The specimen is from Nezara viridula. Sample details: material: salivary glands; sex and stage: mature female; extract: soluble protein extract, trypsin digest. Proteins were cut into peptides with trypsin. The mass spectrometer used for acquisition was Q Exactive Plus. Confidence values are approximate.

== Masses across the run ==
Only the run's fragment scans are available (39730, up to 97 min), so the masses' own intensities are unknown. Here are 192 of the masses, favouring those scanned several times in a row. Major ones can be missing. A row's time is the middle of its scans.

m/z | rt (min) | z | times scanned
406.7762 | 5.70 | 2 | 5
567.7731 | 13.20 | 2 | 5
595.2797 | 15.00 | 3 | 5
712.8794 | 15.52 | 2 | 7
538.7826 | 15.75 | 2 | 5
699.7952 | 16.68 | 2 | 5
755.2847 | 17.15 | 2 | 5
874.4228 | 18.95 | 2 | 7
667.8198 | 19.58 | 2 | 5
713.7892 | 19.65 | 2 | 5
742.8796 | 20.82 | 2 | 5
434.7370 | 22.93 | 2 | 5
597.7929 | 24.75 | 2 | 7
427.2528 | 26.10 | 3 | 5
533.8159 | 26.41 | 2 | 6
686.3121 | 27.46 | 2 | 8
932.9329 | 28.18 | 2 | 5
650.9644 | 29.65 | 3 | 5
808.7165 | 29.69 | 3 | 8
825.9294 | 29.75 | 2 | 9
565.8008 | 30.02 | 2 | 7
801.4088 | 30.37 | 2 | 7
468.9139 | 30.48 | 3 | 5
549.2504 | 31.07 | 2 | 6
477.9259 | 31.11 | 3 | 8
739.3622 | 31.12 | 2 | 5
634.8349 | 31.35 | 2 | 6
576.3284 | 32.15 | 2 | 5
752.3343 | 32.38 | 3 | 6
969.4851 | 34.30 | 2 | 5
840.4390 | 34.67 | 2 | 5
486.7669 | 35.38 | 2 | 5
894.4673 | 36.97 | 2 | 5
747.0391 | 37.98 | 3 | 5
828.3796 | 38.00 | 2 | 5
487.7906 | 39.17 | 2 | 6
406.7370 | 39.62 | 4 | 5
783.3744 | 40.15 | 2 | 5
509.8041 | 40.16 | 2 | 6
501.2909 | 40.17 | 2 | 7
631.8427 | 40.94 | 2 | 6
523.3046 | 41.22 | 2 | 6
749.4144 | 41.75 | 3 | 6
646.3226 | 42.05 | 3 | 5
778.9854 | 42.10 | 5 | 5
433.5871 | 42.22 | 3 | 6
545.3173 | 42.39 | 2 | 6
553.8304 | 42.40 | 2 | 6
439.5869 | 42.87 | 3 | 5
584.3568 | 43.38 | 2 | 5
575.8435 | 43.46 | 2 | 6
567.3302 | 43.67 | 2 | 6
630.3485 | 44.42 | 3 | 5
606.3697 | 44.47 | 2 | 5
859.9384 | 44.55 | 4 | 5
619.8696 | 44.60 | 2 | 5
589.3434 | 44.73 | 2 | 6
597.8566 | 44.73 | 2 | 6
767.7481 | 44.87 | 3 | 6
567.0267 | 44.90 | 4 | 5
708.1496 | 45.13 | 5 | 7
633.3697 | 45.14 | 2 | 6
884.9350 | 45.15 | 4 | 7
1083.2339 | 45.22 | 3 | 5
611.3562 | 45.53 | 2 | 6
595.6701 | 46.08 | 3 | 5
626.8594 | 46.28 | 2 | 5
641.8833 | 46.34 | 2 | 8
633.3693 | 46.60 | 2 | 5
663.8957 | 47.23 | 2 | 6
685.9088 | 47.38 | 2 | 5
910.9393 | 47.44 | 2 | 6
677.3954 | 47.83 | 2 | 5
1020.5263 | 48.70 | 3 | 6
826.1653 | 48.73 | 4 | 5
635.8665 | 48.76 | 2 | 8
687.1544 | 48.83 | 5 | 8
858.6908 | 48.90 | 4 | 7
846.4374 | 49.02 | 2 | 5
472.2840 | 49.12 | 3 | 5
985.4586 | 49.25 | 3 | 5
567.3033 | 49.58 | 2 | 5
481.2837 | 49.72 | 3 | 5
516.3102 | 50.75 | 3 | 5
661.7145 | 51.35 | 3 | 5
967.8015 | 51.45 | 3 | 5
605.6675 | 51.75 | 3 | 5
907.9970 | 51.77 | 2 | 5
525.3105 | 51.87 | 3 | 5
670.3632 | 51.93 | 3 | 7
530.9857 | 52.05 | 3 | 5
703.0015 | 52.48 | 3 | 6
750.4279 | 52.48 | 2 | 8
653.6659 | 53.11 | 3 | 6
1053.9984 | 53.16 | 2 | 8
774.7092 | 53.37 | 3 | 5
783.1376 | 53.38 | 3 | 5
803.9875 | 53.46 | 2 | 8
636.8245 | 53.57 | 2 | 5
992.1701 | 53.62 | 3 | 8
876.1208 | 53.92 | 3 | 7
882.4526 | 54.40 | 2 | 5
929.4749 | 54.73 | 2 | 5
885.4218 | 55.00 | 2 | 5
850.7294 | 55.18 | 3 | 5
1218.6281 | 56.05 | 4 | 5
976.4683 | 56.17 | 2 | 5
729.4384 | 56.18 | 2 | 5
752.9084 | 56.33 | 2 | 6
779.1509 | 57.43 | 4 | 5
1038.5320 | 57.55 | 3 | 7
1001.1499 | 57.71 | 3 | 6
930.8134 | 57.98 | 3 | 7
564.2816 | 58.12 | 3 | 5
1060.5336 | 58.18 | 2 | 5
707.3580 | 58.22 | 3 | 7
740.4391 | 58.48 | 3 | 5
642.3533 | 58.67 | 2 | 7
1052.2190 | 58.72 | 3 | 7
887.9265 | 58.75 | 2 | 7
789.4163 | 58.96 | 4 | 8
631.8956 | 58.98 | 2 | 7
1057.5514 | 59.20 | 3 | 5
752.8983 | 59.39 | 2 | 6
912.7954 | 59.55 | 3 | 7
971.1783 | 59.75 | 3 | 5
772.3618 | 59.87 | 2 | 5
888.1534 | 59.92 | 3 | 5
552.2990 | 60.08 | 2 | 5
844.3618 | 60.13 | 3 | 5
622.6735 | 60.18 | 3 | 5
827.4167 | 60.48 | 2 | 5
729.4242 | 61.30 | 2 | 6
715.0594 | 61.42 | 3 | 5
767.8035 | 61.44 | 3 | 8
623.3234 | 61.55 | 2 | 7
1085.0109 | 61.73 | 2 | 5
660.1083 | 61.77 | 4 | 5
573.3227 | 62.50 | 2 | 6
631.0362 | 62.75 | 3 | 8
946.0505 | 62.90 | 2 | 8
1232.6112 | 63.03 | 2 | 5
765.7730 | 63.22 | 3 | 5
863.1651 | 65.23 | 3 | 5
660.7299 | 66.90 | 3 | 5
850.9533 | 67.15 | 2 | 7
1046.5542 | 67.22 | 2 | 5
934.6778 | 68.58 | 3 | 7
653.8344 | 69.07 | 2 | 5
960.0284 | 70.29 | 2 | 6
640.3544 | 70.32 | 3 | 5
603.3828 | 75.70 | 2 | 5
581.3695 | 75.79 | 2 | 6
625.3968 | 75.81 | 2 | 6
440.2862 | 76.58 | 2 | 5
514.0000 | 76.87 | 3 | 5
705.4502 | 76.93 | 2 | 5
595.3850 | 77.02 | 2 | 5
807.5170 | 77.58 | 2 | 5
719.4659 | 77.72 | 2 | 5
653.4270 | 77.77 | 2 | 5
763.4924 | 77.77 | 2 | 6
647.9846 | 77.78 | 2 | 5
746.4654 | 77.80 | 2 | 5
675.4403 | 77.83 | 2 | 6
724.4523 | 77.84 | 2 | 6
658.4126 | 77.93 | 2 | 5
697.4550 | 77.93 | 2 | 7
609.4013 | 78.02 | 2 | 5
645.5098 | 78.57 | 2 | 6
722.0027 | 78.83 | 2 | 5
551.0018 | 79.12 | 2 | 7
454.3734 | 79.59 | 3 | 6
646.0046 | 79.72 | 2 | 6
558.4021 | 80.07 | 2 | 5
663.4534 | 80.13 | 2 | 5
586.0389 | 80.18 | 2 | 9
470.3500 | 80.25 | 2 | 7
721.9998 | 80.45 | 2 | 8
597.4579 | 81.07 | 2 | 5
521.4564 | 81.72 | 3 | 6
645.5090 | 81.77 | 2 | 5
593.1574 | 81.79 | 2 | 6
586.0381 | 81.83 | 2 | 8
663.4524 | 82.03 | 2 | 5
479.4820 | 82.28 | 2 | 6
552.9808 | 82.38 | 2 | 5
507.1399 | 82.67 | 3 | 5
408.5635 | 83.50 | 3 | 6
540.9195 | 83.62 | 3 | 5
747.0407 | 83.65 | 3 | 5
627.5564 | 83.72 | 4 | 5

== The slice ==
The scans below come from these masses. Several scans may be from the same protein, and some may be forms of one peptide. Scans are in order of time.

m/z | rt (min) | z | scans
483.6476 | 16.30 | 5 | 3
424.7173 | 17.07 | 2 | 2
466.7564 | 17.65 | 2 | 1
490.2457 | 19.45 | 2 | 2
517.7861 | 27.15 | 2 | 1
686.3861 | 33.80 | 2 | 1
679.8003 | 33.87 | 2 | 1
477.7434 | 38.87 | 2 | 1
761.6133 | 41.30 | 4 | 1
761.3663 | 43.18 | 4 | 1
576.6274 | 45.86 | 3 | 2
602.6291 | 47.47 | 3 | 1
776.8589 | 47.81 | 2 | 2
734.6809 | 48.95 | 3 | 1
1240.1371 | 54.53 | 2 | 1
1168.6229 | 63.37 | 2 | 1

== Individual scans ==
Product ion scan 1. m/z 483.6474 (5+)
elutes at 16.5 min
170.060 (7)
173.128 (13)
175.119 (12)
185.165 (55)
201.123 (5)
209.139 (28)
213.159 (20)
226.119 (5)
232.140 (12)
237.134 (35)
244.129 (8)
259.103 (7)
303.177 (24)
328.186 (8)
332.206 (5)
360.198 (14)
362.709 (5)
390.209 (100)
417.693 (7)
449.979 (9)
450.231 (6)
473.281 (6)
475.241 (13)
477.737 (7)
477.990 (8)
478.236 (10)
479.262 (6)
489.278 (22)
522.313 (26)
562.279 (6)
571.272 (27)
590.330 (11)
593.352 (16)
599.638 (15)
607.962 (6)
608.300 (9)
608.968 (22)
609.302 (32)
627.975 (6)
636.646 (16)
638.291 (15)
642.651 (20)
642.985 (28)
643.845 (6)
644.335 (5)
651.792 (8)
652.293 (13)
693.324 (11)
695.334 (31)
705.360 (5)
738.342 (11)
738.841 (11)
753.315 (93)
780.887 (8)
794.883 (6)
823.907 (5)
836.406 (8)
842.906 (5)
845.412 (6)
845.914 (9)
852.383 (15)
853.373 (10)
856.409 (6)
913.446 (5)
Sequence: not identified

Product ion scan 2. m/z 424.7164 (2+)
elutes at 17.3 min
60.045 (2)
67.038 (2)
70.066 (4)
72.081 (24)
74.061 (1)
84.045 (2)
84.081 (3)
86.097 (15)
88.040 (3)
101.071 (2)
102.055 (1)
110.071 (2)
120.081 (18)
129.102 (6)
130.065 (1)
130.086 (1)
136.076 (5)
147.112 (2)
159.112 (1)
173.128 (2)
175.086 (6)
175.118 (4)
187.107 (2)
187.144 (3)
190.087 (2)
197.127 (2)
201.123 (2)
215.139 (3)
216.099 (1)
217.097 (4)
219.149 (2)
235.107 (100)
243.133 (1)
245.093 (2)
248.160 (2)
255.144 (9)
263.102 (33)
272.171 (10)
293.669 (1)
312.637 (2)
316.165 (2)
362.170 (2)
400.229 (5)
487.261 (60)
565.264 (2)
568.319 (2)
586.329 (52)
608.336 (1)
Sequence: DFVSQPR [0.99]
From: Vacuolar proton pump subunit B (NEZAVI_LOCUS13283, A0A9P0HMZ8)
What each peak is: 60.045 [imm. S]; 70.066 [imm. P]; 72.081 [imm. V]; 84.045 [imm. Q-17]; 88.040 [a1]; 101.071 [imm. Q]; 120.081 [imm. F]; 159.112 [int. VS-28]; 175.118 [y1]; 187.107 [int. VS]; 216.099 [int. SQ]; 235.107 [a2]; 245.093 [b2-18]; 255.144 [y2-17]; 263.102 [b2]; 272.171 [y2]; 293.669 [y5^2+]; 362.170 [b3]; 400.229 [y3]; 487.261 [y4]; 568.319 [y5-18]; 586.329 [y5]

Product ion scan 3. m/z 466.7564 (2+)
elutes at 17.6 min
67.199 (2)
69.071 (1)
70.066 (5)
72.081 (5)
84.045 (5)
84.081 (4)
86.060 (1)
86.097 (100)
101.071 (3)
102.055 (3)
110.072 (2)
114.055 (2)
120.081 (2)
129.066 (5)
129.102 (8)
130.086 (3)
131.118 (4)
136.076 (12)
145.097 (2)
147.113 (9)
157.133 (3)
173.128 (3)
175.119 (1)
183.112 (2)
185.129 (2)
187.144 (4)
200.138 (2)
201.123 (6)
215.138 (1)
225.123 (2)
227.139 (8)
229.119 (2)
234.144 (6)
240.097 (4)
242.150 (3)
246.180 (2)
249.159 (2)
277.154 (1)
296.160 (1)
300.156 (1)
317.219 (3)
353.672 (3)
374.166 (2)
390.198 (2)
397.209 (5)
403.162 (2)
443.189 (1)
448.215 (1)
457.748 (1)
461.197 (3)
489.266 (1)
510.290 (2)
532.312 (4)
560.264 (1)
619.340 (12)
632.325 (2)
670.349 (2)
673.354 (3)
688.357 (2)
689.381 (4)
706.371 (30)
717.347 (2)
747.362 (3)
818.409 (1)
Sequence: (ac)-AISSSQAVK [0.99]
From: Vacuolar proton pump subunit B (NEZAVI_LOCUS13283, A0A9P0HMZ8)
What each peak is: 72.081 [imm. V]; 84.045 [imm. Q-17]; 84.081 [imm. K-17]; 86.060 [a1]; 86.097 [imm. L/I]; 101.071 [imm. Q]; 114.055 [b1]; 129.102 [y1-18]; 130.086 [y1-17]; 147.113 [y1]; 173.128 [int. IS-28]; 183.112 [int. IS-18]; 201.123 [int. IS]; 227.139 [b2]; 246.180 [y2]; 296.160 [b3-18]; 317.219 [y3]; 374.166 [int. SSQA]; 457.748 [prec-18^2+]; 532.312 [y5]; 619.340 [y6]; 688.357 [y7-18]; 706.371 [y7]

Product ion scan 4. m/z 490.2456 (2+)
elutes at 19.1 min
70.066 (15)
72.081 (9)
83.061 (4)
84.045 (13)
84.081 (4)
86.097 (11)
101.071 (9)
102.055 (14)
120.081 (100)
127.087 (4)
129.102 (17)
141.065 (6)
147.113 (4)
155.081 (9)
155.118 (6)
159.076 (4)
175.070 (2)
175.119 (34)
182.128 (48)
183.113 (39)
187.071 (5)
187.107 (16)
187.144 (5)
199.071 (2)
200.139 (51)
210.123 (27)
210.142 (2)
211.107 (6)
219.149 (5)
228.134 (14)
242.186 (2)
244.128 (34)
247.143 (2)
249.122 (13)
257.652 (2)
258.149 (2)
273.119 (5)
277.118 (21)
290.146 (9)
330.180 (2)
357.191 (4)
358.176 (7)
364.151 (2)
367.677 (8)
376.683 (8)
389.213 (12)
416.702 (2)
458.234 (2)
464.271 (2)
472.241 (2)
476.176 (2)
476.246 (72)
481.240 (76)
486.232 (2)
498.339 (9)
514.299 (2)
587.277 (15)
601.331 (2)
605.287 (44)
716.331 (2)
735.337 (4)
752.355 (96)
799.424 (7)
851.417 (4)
Sequence: QVFESVDR [0.99]
From: EF-hand domain-containing protein (NEZAVI_LOCUS8788, A0A9P0MNU4)
What each peak is: 72.081 [imm. V]; 84.045 [imm. E-18]; 101.071 [a1]; 102.055 [imm. E]; 120.081 [imm. F]; 175.119 [y1]; 187.107 [int. SV]; 200.139 [a2]; 210.123 [b2-18]; 211.107 [b2-17]; 219.149 [int. VF-28]; 228.134 [b2]; 247.143 [int. VF]; 249.122 [int. FE-28]; 273.119 [y2-17]; 277.118 [int. FE]; 290.146 [y2]; 357.191 [b3-18]; 358.176 [b3-17]; 364.151 [int. FES]; 367.677 [y6-18^2+]; 376.683 [y6^2+]; 389.213 [y3]; 458.234 [y4-18]; 476.246 [y4]; 481.240 [prec-18^2+]; 486.232 [b4-18]; 587.277 [y5-18]; 605.287 [y5]; 752.355 [y6]; 851.417 [y7]

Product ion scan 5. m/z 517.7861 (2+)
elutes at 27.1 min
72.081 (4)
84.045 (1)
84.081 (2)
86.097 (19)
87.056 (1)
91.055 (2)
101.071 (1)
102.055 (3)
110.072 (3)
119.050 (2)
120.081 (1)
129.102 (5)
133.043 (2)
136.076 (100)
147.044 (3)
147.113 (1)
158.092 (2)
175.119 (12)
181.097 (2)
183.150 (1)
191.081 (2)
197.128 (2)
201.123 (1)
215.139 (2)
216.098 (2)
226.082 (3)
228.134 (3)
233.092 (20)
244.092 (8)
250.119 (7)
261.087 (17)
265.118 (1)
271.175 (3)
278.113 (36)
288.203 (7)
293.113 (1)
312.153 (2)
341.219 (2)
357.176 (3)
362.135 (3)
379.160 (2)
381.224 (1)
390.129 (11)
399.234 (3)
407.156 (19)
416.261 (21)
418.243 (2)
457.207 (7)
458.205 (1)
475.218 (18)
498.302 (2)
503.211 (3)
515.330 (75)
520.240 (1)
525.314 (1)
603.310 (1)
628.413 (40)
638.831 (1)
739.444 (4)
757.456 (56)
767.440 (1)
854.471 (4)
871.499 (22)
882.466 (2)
Sequence: YNEIVQLR [0.99]
From: Vacuolar proton pump subunit B (NEZAVI_LOCUS13283, A0A9P0HMZ8)
What each peak is: 72.081 [imm. V]; 84.045 [imm. E-18]; 86.097 [imm. L/I]; 87.056 [imm. N]; 101.071 [imm. Q]; 102.055 [imm. E]; 136.076 [imm. Y]; 158.092 [y1-17]; 175.119 [y1]; 216.098 [int. NE-28]; 226.082 [int. NE-18]; 228.134 [int. VQ]; 244.092 [int. NE]; 250.119 [a2]; 261.087 [b2-17]; 271.175 [y2-17]; 278.113 [b2]; 288.203 [y2]; 341.219 [int. IVQ]; 357.176 [int. NEI]; 379.160 [a3]; 390.129 [b3-17]; 399.234 [y3-17]; 407.156 [b3]; 416.261 [y3]; 498.302 [y4-17]; 503.211 [b4-17]; 515.330 [y4]; 520.240 [b4]; 628.413 [y5]; 739.444 [y6-18]; 757.456 [y6]; 854.471 [y7-17]; 871.499 [y7]

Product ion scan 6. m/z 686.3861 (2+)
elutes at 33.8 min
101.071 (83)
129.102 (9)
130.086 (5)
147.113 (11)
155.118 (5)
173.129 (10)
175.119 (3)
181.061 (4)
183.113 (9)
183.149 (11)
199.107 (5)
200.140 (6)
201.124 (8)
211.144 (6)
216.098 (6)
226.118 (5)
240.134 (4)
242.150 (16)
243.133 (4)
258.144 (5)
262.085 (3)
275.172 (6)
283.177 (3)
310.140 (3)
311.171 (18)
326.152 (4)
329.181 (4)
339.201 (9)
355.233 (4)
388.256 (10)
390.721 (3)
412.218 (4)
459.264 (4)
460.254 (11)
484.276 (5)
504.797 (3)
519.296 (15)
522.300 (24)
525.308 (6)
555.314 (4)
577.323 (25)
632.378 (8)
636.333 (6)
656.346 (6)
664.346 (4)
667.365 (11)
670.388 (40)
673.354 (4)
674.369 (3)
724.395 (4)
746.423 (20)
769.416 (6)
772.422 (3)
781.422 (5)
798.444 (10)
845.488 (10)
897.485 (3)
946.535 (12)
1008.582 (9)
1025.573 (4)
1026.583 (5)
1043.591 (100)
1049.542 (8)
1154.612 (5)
Sequence: LSQPTVNIMLQK [0.99]
From: EF-hand domain-containing protein (NEZAVI_LOCUS8788, A0A9P0MNU4)
What each peak is: 101.071 [imm. Q]; 129.102 [y1-18]; 130.086 [y1-17]; 147.113 [y1]; 173.129 [a2]; 183.113 [b2-18]; 199.107 [int. PT]; 201.124 [b2]; 216.098 [int. SQ]; 226.118 [int. QP]; 242.150 [int. LQ]; 258.144 [y2-17]; 275.172 [y2]; 311.171 [b3-18]; 329.181 [b3]; 388.256 [y3]; 412.218 [int. PTVN]; 519.296 [y4]; 522.300 [y9^2+]; 577.323 [y10-18^2+]; 632.378 [y5]; 656.346 [int. PTVNIM]; 746.423 [y6]; 845.488 [y7]; 946.535 [y8]; 1025.573 [y9-18]; 1026.583 [y9-18 M+1]; 1043.591 [y9]

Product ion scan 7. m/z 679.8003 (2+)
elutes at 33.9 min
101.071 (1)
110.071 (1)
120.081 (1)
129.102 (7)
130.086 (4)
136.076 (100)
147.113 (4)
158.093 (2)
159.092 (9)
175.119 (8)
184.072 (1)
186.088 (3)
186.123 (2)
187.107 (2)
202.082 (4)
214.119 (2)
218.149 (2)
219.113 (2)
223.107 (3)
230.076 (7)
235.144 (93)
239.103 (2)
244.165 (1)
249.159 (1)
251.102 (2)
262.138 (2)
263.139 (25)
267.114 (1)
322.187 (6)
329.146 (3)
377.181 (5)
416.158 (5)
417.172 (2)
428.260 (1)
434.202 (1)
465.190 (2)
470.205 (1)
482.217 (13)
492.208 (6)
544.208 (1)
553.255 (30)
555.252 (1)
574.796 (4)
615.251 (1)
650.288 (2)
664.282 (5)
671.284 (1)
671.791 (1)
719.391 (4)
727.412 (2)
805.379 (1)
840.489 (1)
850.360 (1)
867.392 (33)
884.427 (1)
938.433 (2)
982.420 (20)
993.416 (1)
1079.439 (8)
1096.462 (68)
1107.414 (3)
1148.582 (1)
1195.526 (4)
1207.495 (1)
Sequence: YVNDWQAC(cam)FR [0.99]
From: EF-hand domain-containing protein (NEZAVI_LOCUS8788, A0A9P0MNU4)
What each peak is: 101.071 [imm. Q]; 120.081 [imm. F]; 136.076 [imm. Y]; 158.093 [y1-17]; 159.092 [imm. W]; 175.119 [y1]; 186.123 [int. VN-28]; 202.082 [int. ND-28]; 214.119 [int. VN]; 230.076 [int. ND]; 235.144 [a2]; 263.139 [b2]; 322.187 [y2]; 329.146 [int. VND]; 377.181 [b3]; 416.158 [int. NDW]; 434.202 [y6^2+]; 465.190 [y3-17]; 482.217 [y3]; 492.208 [b4]; 553.255 [y4]; 664.282 [y5-17]; 671.284 [prec-17^2+]; 671.791 [prec-17^2+ M+1]; 850.360 [y6-17]; 867.392 [y6]; 982.420 [y7]; 1079.439 [y8-17]; 1096.462 [y8]; 1195.526 [y9]

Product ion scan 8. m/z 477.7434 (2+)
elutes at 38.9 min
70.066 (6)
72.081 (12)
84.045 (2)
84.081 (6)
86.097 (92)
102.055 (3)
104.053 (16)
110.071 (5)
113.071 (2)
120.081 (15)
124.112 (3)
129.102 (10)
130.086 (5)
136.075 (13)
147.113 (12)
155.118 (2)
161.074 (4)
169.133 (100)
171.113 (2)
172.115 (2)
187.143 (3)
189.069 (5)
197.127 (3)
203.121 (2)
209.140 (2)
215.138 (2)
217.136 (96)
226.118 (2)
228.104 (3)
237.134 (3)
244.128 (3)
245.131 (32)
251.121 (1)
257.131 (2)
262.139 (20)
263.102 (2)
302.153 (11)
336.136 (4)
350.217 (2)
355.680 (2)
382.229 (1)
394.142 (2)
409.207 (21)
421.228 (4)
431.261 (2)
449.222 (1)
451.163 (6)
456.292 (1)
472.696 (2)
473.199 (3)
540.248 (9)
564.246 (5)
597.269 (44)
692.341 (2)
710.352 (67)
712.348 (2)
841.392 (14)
Sequence: LMIGMFDK [0.99]
From: EF-hand domain-containing protein (NEZAVI_LOCUS8788, A0A9P0MNU4)
What each peak is: 84.081 [imm. K-17]; 86.097 [imm. L/I]; 104.053 [imm. M]; 120.081 [imm. F]; 129.102 [y1-18]; 130.086 [y1-17]; 147.113 [y1]; 161.074 [int. GM-28]; 171.113 [int. IG]; 189.069 [int. GM]; 217.136 [a2]; 244.128 [y2-18]; 245.131 [b2]; 262.139 [y2]; 263.102 [int. FD]; 302.153 [int. MIG]; 336.136 [int. GMF]; 355.680 [y6^2+]; 394.142 [int. MFD]; 409.207 [y3]; 449.222 [int. IGMF]; 451.163 [int. GMFD]; 540.248 [y4]; 597.269 [y5]; 692.341 [y6-18]; 710.352 [y6]; 841.392 [y7]

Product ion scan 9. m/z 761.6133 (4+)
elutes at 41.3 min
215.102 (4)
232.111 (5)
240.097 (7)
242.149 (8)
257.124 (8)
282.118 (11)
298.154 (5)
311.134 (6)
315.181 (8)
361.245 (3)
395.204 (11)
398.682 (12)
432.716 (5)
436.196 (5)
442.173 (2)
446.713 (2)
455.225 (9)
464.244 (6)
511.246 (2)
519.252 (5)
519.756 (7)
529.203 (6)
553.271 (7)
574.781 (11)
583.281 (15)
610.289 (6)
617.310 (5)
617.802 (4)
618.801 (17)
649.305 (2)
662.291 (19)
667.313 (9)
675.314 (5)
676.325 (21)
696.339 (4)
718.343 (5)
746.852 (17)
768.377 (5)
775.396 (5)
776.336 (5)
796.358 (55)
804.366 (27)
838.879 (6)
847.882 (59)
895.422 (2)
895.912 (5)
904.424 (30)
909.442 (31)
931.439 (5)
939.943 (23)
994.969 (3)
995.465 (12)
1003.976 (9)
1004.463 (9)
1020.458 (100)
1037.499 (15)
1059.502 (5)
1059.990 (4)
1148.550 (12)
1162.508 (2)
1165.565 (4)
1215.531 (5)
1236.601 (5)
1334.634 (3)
Sequence: SGHISANELQQALSN(deam)GTWKPFNPETC(cam)R [0.99]
From: EF-hand domain-containing protein (NEZAVI_LOCUS8788, A0A9P0MNU4)
What each peak is: 242.149 [int. LQ]; 257.124 [int. QQ]; 282.118 [b3]; 315.181 [int. WK]; 395.204 [b4]; 398.682 [b8^2+]; 436.196 [y3]; 446.713 [b9-17^2+]; 455.225 [b9^2+]; 519.252 [b10^2+]; 553.271 [b6]; 574.781 [y9^2+]; 583.281 [b11^2+]; 610.289 [b12-17^2+]; 618.801 [b12^2+]; 649.305 [b7-18]; 662.291 [y5]; 667.313 [b7]; 718.343 [y11^2+]; 746.852 [y12^2+]; 776.336 [y6]; 796.358 [b8]; 804.366 [y13^2+]; 838.879 [y14-18^2+]; 847.882 [y14^2+]; 895.422 [y15-18^2+]; 895.912 [y15-17^2+]; 904.424 [y15^2+]; 909.442 [b9]; 931.439 [y16-17^2+]; 939.943 [y16^2+]; 994.969 [y17-18^2+]; 995.465 [y17-17^2+]; 1003.976 [y17^2+]; 1020.458 [y8]; 1037.499 [b10]; 1148.550 [y9]; 1165.565 [b11]; 1236.601 [b12]; 1334.634 [y10]

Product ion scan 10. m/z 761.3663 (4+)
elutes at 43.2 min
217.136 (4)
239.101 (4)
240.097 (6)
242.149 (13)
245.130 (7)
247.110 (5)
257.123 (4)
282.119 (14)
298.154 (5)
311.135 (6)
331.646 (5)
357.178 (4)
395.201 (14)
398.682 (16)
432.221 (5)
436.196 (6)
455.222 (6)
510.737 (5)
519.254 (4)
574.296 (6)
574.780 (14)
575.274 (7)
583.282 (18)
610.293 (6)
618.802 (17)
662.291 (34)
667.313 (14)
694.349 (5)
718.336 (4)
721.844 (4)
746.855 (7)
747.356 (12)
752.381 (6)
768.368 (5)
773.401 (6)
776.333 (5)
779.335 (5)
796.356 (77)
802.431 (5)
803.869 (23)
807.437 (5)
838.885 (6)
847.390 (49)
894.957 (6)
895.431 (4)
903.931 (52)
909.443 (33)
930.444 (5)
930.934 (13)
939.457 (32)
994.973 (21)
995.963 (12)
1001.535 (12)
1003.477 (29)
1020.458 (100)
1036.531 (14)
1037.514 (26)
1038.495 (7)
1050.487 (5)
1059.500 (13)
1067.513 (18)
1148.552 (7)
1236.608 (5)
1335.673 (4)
Against scan 9, this peptide measures about 0.99 Da lighter. Recurring here: scan 9's y3, y5, y6, y8, y9, y9^2+, y11^2+ and y12^2+. Shifted by that mass, divided by the ion's charge: scan 9's y13^2+ to 803.869, y14^2+ to 847.390, y15^2+ to 903.931, y16^2+ to 939.457, y17^2+ to 1003.477.
Sequence: SGHISANELQQALSNGTWKPFNPETC(cam)R [0.99]
From: EF-hand domain-containing protein (NEZAVI_LOCUS8788, A0A9P0MNU4)
What each peak is: 242.149 [int. LQ]; 245.130 [int. PF]; 257.123 [int. QQ]; 282.119 [b3]; 331.646 [y5^2+]; 357.178 [int. NEL]; 395.201 [b4]; 398.682 [b8^2+]; 436.196 [y3]; 455.222 [b9^2+]; 510.737 [y8^2+]; 519.254 [b10^2+]; 574.780 [y9^2+]; 583.282 [b11^2+]; 610.293 [b12-17^2+]; 618.802 [b12^2+]; 662.291 [y5]; 667.313 [b7]; 718.336 [y11^2+]; 746.855 [y12^2+]; 747.356 [y12^2+ M+1]; 776.333 [y6]; 779.335 [b8-17]; 796.356 [b8]; 803.869 [y13^2+]; 838.885 [y14-17^2+]; 847.390 [y14^2+]; 895.431 [y15-17^2+]; 903.931 [y15^2+]; 909.443 [b9]; 930.444 [y16-18^2+]; 930.934 [y16-17^2+]; 939.457 [y16^2+]; 994.973 [y17-17^2+]; 1003.477 [y17^2+]; 1020.458 [y8]; 1037.514 [b10]; 1067.513 [y18^2+]; 1148.552 [y9]; 1236.608 [b12]

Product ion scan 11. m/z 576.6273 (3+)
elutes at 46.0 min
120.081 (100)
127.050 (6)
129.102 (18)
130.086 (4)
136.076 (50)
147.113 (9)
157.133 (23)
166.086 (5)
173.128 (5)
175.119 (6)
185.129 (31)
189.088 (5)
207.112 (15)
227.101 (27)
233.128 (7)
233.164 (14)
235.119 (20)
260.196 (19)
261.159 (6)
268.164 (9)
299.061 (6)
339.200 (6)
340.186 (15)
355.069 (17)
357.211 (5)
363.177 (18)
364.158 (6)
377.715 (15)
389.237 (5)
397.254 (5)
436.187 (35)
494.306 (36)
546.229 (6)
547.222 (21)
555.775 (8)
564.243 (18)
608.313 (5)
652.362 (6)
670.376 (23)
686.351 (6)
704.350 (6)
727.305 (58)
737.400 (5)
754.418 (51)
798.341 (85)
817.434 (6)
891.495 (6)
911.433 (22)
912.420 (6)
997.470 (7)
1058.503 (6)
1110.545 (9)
Sequence: LALTAAEFLAYQC(cam)EK [0.99]
From: Vacuolar proton pump subunit B (NEZAVI_LOCUS13283, A0A9P0HMZ8)
What each peak is: 120.081 [imm. F]; 129.102 [y1-18]; 130.086 [y1-17]; 136.076 [imm. Y]; 147.113 [y1]; 157.133 [a2]; 185.129 [b2]; 233.164 [int. FL-28]; 261.159 [int. FL]; 357.211 [int. ALTA]; 364.158 [y5^2+]; 436.187 [y3]; 546.229 [y4-18]; 547.222 [y4-17]; 564.243 [y4]; 652.362 [b7-18]; 670.376 [b7]; 727.305 [y5]; 798.341 [y6]; 817.434 [b8]; 911.433 [y7]; 1058.503 [y8]

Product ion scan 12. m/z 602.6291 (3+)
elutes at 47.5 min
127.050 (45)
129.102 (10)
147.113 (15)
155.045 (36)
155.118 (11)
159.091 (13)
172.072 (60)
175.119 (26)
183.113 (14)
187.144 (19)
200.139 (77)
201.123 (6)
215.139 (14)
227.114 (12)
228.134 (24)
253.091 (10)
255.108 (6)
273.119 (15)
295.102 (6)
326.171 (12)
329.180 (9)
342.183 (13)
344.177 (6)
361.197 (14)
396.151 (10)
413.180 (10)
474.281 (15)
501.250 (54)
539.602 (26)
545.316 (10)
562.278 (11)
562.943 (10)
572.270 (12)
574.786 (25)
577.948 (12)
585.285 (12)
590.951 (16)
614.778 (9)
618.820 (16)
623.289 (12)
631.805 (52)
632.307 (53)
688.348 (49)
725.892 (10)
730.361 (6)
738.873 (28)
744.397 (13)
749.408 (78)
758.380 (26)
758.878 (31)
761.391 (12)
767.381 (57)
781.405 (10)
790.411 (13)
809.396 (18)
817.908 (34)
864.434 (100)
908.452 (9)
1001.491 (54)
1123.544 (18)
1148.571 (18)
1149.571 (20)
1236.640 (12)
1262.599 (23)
Sequence: GNTGTINFHDFGALWR [0.99]
From: EF-hand domain-containing protein (NEZAVI_LOCUS8788, A0A9P0MNU4)
What each peak is: 155.045 [b2-17]; 159.091 [imm. W]; 172.072 [b2]; 175.119 [y1]; 187.144 [int. TI-28]; 200.139 [int. IN-28]; 215.139 [int. TI]; 228.134 [int. IN]; 253.091 [int. HD]; 255.108 [b3-18]; 273.119 [b3]; 329.180 [int. TIN]; 361.197 [y2]; 413.180 [b5-18]; 474.281 [y3]; 501.250 [y8^2+]; 545.316 [y4]; 574.786 [y9^2+]; 623.289 [y10-17^2+]; 631.805 [y10^2+]; 632.307 [y10^2+ M+1]; 688.348 [y11^2+]; 730.361 [y12-17^2+]; 738.873 [y12^2+]; 749.408 [y6]; 758.380 [y13-18^2+]; 758.878 [y13-18^2+ M+1]; 767.381 [y13^2+]; 809.396 [y14-17^2+]; 817.908 [y14^2+]; 864.434 [y7]; 1001.491 [y8]; 1148.571 [y9]; 1149.571 [y9 M+1]; 1262.599 [y10]

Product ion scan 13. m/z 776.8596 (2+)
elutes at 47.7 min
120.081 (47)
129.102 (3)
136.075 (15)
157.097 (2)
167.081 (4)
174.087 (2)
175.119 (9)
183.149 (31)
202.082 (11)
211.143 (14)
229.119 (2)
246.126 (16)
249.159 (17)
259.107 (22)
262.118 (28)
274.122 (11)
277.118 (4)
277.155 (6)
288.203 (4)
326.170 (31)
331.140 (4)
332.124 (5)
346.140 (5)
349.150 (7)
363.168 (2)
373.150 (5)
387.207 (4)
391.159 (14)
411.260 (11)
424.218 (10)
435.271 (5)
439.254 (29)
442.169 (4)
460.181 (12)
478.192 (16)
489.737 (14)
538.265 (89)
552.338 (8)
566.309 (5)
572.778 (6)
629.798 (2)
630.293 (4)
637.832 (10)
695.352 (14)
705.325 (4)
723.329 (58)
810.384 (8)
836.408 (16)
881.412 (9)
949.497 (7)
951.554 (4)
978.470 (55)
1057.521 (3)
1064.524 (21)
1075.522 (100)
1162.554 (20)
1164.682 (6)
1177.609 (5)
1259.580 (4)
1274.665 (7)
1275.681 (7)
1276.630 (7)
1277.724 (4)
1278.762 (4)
Sequence: (ac)-SFNSPPADEMFLR [0.99]
From: EF-hand domain-containing protein (NEZAVI_LOCUS8788, A0A9P0MNU4)
What each peak is: 120.081 [imm. F]; 174.087 [int. NS-28]; 175.119 [y1]; 202.082 [int. NS]; 259.107 [b2-18]; 262.118 [int. FN]; 277.118 [b2]; 288.203 [y2]; 331.140 [int. FNS-18]; 349.150 [int. FNS]; 363.168 [a3]; 373.150 [b3-18]; 391.159 [b3]; 435.271 [y3]; 460.181 [b4-18]; 478.192 [b4]; 489.737 [y8^2+]; 538.265 [y9^2+]; 566.309 [y4]; 572.778 [y10-18^2+]; 629.798 [y11-18^2+]; 630.293 [y11-17^2+]; 695.352 [y5]; 810.384 [y6]; 881.412 [y7]; 978.470 [y8]; 1057.521 [y9-18]; 1075.522 [y9]; 1162.554 [y10]; 1259.580 [y11-17]
Another precursor seems to contribute: YLPIDIIPSDYGGK (2+), giving 277.155 [b2]; 424.218 [y4]; 723.329 [y7]; 836.408 [y8]; 949.497 [y9]; 1064.524 [y10]; 1177.609 [y11]; 1274.665 [y12]

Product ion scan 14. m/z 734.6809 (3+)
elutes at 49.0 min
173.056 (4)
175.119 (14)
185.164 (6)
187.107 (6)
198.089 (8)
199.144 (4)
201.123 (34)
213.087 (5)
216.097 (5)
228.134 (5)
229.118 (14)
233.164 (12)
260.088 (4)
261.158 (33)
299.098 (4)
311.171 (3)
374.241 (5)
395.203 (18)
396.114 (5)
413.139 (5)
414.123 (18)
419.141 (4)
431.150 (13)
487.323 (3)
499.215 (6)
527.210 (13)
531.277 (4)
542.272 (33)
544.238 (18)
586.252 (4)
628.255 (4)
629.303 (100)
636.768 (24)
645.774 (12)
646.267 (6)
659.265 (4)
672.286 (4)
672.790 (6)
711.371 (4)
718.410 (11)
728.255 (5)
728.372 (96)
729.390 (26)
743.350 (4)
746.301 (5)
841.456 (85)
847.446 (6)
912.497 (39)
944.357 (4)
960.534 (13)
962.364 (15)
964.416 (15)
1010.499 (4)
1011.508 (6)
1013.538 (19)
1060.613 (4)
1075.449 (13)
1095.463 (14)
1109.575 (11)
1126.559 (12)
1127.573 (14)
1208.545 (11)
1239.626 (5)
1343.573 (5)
Sequence: DGSGNIDSSELNTALVSFGYR [0.99]
From: EF-hand domain-containing protein (NEZAVI_LOCUS8788, A0A9P0MNU4)
What each peak is: 173.056 [b2]; 175.119 [y1]; 187.107 [int. VS]; 198.089 [int. NT-18]; 201.123 [int. ID-28]; 216.097 [int. NT]; 228.134 [int. NI]; 229.118 [int. ID]; 260.088 [b3]; 299.098 [b4-18]; 395.203 [y3]; 413.139 [b5-18]; 414.123 [b5-17]; 419.141 [int. DSSE]; 431.150 [b5]; 527.210 [b6-17]; 542.272 [y4]; 544.238 [b6]; 629.303 [y5]; 659.265 [b7]; 728.372 [y6]; 746.301 [b8]; 841.456 [y7]; 912.497 [y8]; 944.357 [b10-18]; 962.364 [b10]; 1013.538 [y9]; 1075.449 [b11]; 1109.575 [y10-18]; 1127.573 [y10]; 1343.573 [b14-18]

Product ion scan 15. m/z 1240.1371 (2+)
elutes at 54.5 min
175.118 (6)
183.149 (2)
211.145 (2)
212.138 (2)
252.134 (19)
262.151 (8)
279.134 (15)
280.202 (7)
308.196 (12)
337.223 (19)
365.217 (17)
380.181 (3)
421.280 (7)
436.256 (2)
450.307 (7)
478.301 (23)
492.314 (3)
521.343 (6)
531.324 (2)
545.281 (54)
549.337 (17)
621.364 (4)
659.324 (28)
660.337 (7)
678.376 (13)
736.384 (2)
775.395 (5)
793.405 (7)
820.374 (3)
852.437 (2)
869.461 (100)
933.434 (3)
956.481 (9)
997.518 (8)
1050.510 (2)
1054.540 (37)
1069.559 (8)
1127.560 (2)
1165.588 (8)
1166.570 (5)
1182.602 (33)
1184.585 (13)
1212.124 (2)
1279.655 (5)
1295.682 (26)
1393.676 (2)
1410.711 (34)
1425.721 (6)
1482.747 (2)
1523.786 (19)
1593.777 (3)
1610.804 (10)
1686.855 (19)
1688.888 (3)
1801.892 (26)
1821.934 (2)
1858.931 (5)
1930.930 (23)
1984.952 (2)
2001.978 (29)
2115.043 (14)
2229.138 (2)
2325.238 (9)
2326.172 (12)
Sequence: GPPILAEDYLDIQGQPINPWSR [0.99]
From: Vacuolar proton pump subunit B (NEZAVI_LOCUS13283, A0A9P0HMZ8)
What each peak is: 175.118 [y1]; 183.149 [int. PI-28]; 211.145 [int. PI]; 252.134 [b3]; 262.151 [y2]; 308.196 [int. PPI]; 337.223 [a4]; 365.217 [b4]; 421.280 [int. PPIL]; 450.307 [a5]; 478.301 [b5]; 492.314 [int. PPILA]; 521.343 [a6]; 531.324 [b6-18]; 545.281 [y4]; 549.337 [b6]; 621.364 [int. PPILAE]; 659.324 [y5]; 678.376 [b7]; 775.395 [b8-18]; 793.405 [b8]; 852.437 [y7-17]; 869.461 [y7]; 997.518 [y8]; 1054.540 [y9]; 1069.559 [b10]; 1166.570 [b11-18]; 1182.602 [y10]; 1184.585 [b11]; 1279.655 [b12-18]; 1295.682 [y11]; 1393.676 [y12-17]; 1410.711 [y12]; 1425.721 [b13]; 1482.747 [b14]; 1523.786 [y13]; 1593.777 [b15-17]; 1610.804 [b15]; 1686.855 [y14]; 1801.892 [y15]; 1930.930 [y16]; 1984.952 [y17-17]; 2001.978 [y17]; 2115.043 [y18]

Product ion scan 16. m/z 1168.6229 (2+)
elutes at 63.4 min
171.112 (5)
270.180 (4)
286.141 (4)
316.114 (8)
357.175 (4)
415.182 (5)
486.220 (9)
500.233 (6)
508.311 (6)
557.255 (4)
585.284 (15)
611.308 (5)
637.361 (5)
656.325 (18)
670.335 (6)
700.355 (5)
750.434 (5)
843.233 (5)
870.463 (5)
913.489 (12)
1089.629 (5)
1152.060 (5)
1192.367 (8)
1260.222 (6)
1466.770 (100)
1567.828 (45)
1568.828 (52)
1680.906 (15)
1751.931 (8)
Sequence: AVVGEEALTPDDLLYLEFLTK [0.99]
From: Vacuolar proton pump subunit B (NEZAVI_LOCUS13283, A0A9P0HMZ8)
What each peak is: 171.112 [b2]; 270.180 [b3]; 286.141 [int. VGE]; 316.114 [int. GEE]; 415.182 [int. VGEE]; 508.311 [y4]; 585.284 [b6]; 637.361 [y5]; 656.325 [b7]; 750.434 [y6]; 870.463 [b9]; 913.489 [y7]; 1466.770 [y12]; 1567.828 [y13]; 1568.828 [y13 M+1]; 1680.906 [y14]; 1751.931 [y15]

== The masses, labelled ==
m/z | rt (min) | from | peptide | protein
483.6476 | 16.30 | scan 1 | unlabelled | -
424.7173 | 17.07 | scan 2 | DFVSQPR | Vacuolar proton pump subunit B (A0A9P0HMZ8)
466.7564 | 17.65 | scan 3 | (ac)-AISSSQAVK | Vacuolar proton pump subunit B (A0A9P0HMZ8)
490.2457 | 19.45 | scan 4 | QVFESVDR | EF-hand domain-containing protein (A0A9P0MNU4)
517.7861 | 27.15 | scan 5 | YNEIVQLR | Vacuolar proton pump subunit B (A0A9P0HMZ8)
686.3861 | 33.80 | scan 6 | LSQPTVNIMLQK | EF-hand domain-containing protein (A0A9P0MNU4)
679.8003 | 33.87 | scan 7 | YVNDWQAC(cam)FR | EF-hand domain-containing protein (A0A9P0MNU4)
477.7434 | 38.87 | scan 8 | LMIGMFDK | EF-hand domain-containing protein (A0A9P0MNU4)
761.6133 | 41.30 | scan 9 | SGHISANELQQALSN(deam)GTWKPFNPETC(cam)R | EF-hand domain-containing protein (A0A9P0MNU4)
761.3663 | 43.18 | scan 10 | SGHISANELQQALSNGTWKPFNPETC(cam)R | EF-hand domain-containing protein (A0A9P0MNU4)
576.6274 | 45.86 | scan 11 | LALTAAEFLAYQC(cam)EK | Vacuolar proton pump subunit B (A0A9P0HMZ8)
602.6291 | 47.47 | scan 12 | GNTGTINFHDFGALWR | EF-hand domain-containing protein (A0A9P0MNU4)
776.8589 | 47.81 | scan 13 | (ac)-SFNSPPADEMFLR | EF-hand domain-containing protein (A0A9P0MNU4)
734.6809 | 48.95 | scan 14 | DGSGNIDSSELNTALVSFGYR | EF-hand domain-containing protein (A0A9P0MNU4)
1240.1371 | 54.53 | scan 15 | GPPILAEDYLDIQGQPINPWSR | Vacuolar proton pump subunit B (A0A9P0HMZ8)
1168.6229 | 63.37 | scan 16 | AVVGEEALTPDDLLYLEFLTK | Vacuolar proton pump subunit B (A0A9P0HMZ8)

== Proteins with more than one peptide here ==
- Scans 2, 3, 5, 11, 15 and 16: 6 peptides of Vacuolar proton pump subunit B (NEZAVI_LOCUS13283, A0A9P0HMZ8). These scans cover residues 2-10, 19-25, 49-56, 123-144, 259-273 and 419-439 of its 496 residues.
- Scans 4, 6, 7, 8, 9, 10, 12, 13 and 14: 8 peptides of EF-hand domain-containing protein (NEZAVI_LOCUS8788, A0A9P0MNU4). These scans cover residues 2-22, 25-85 and 90-122 of its 177 residues.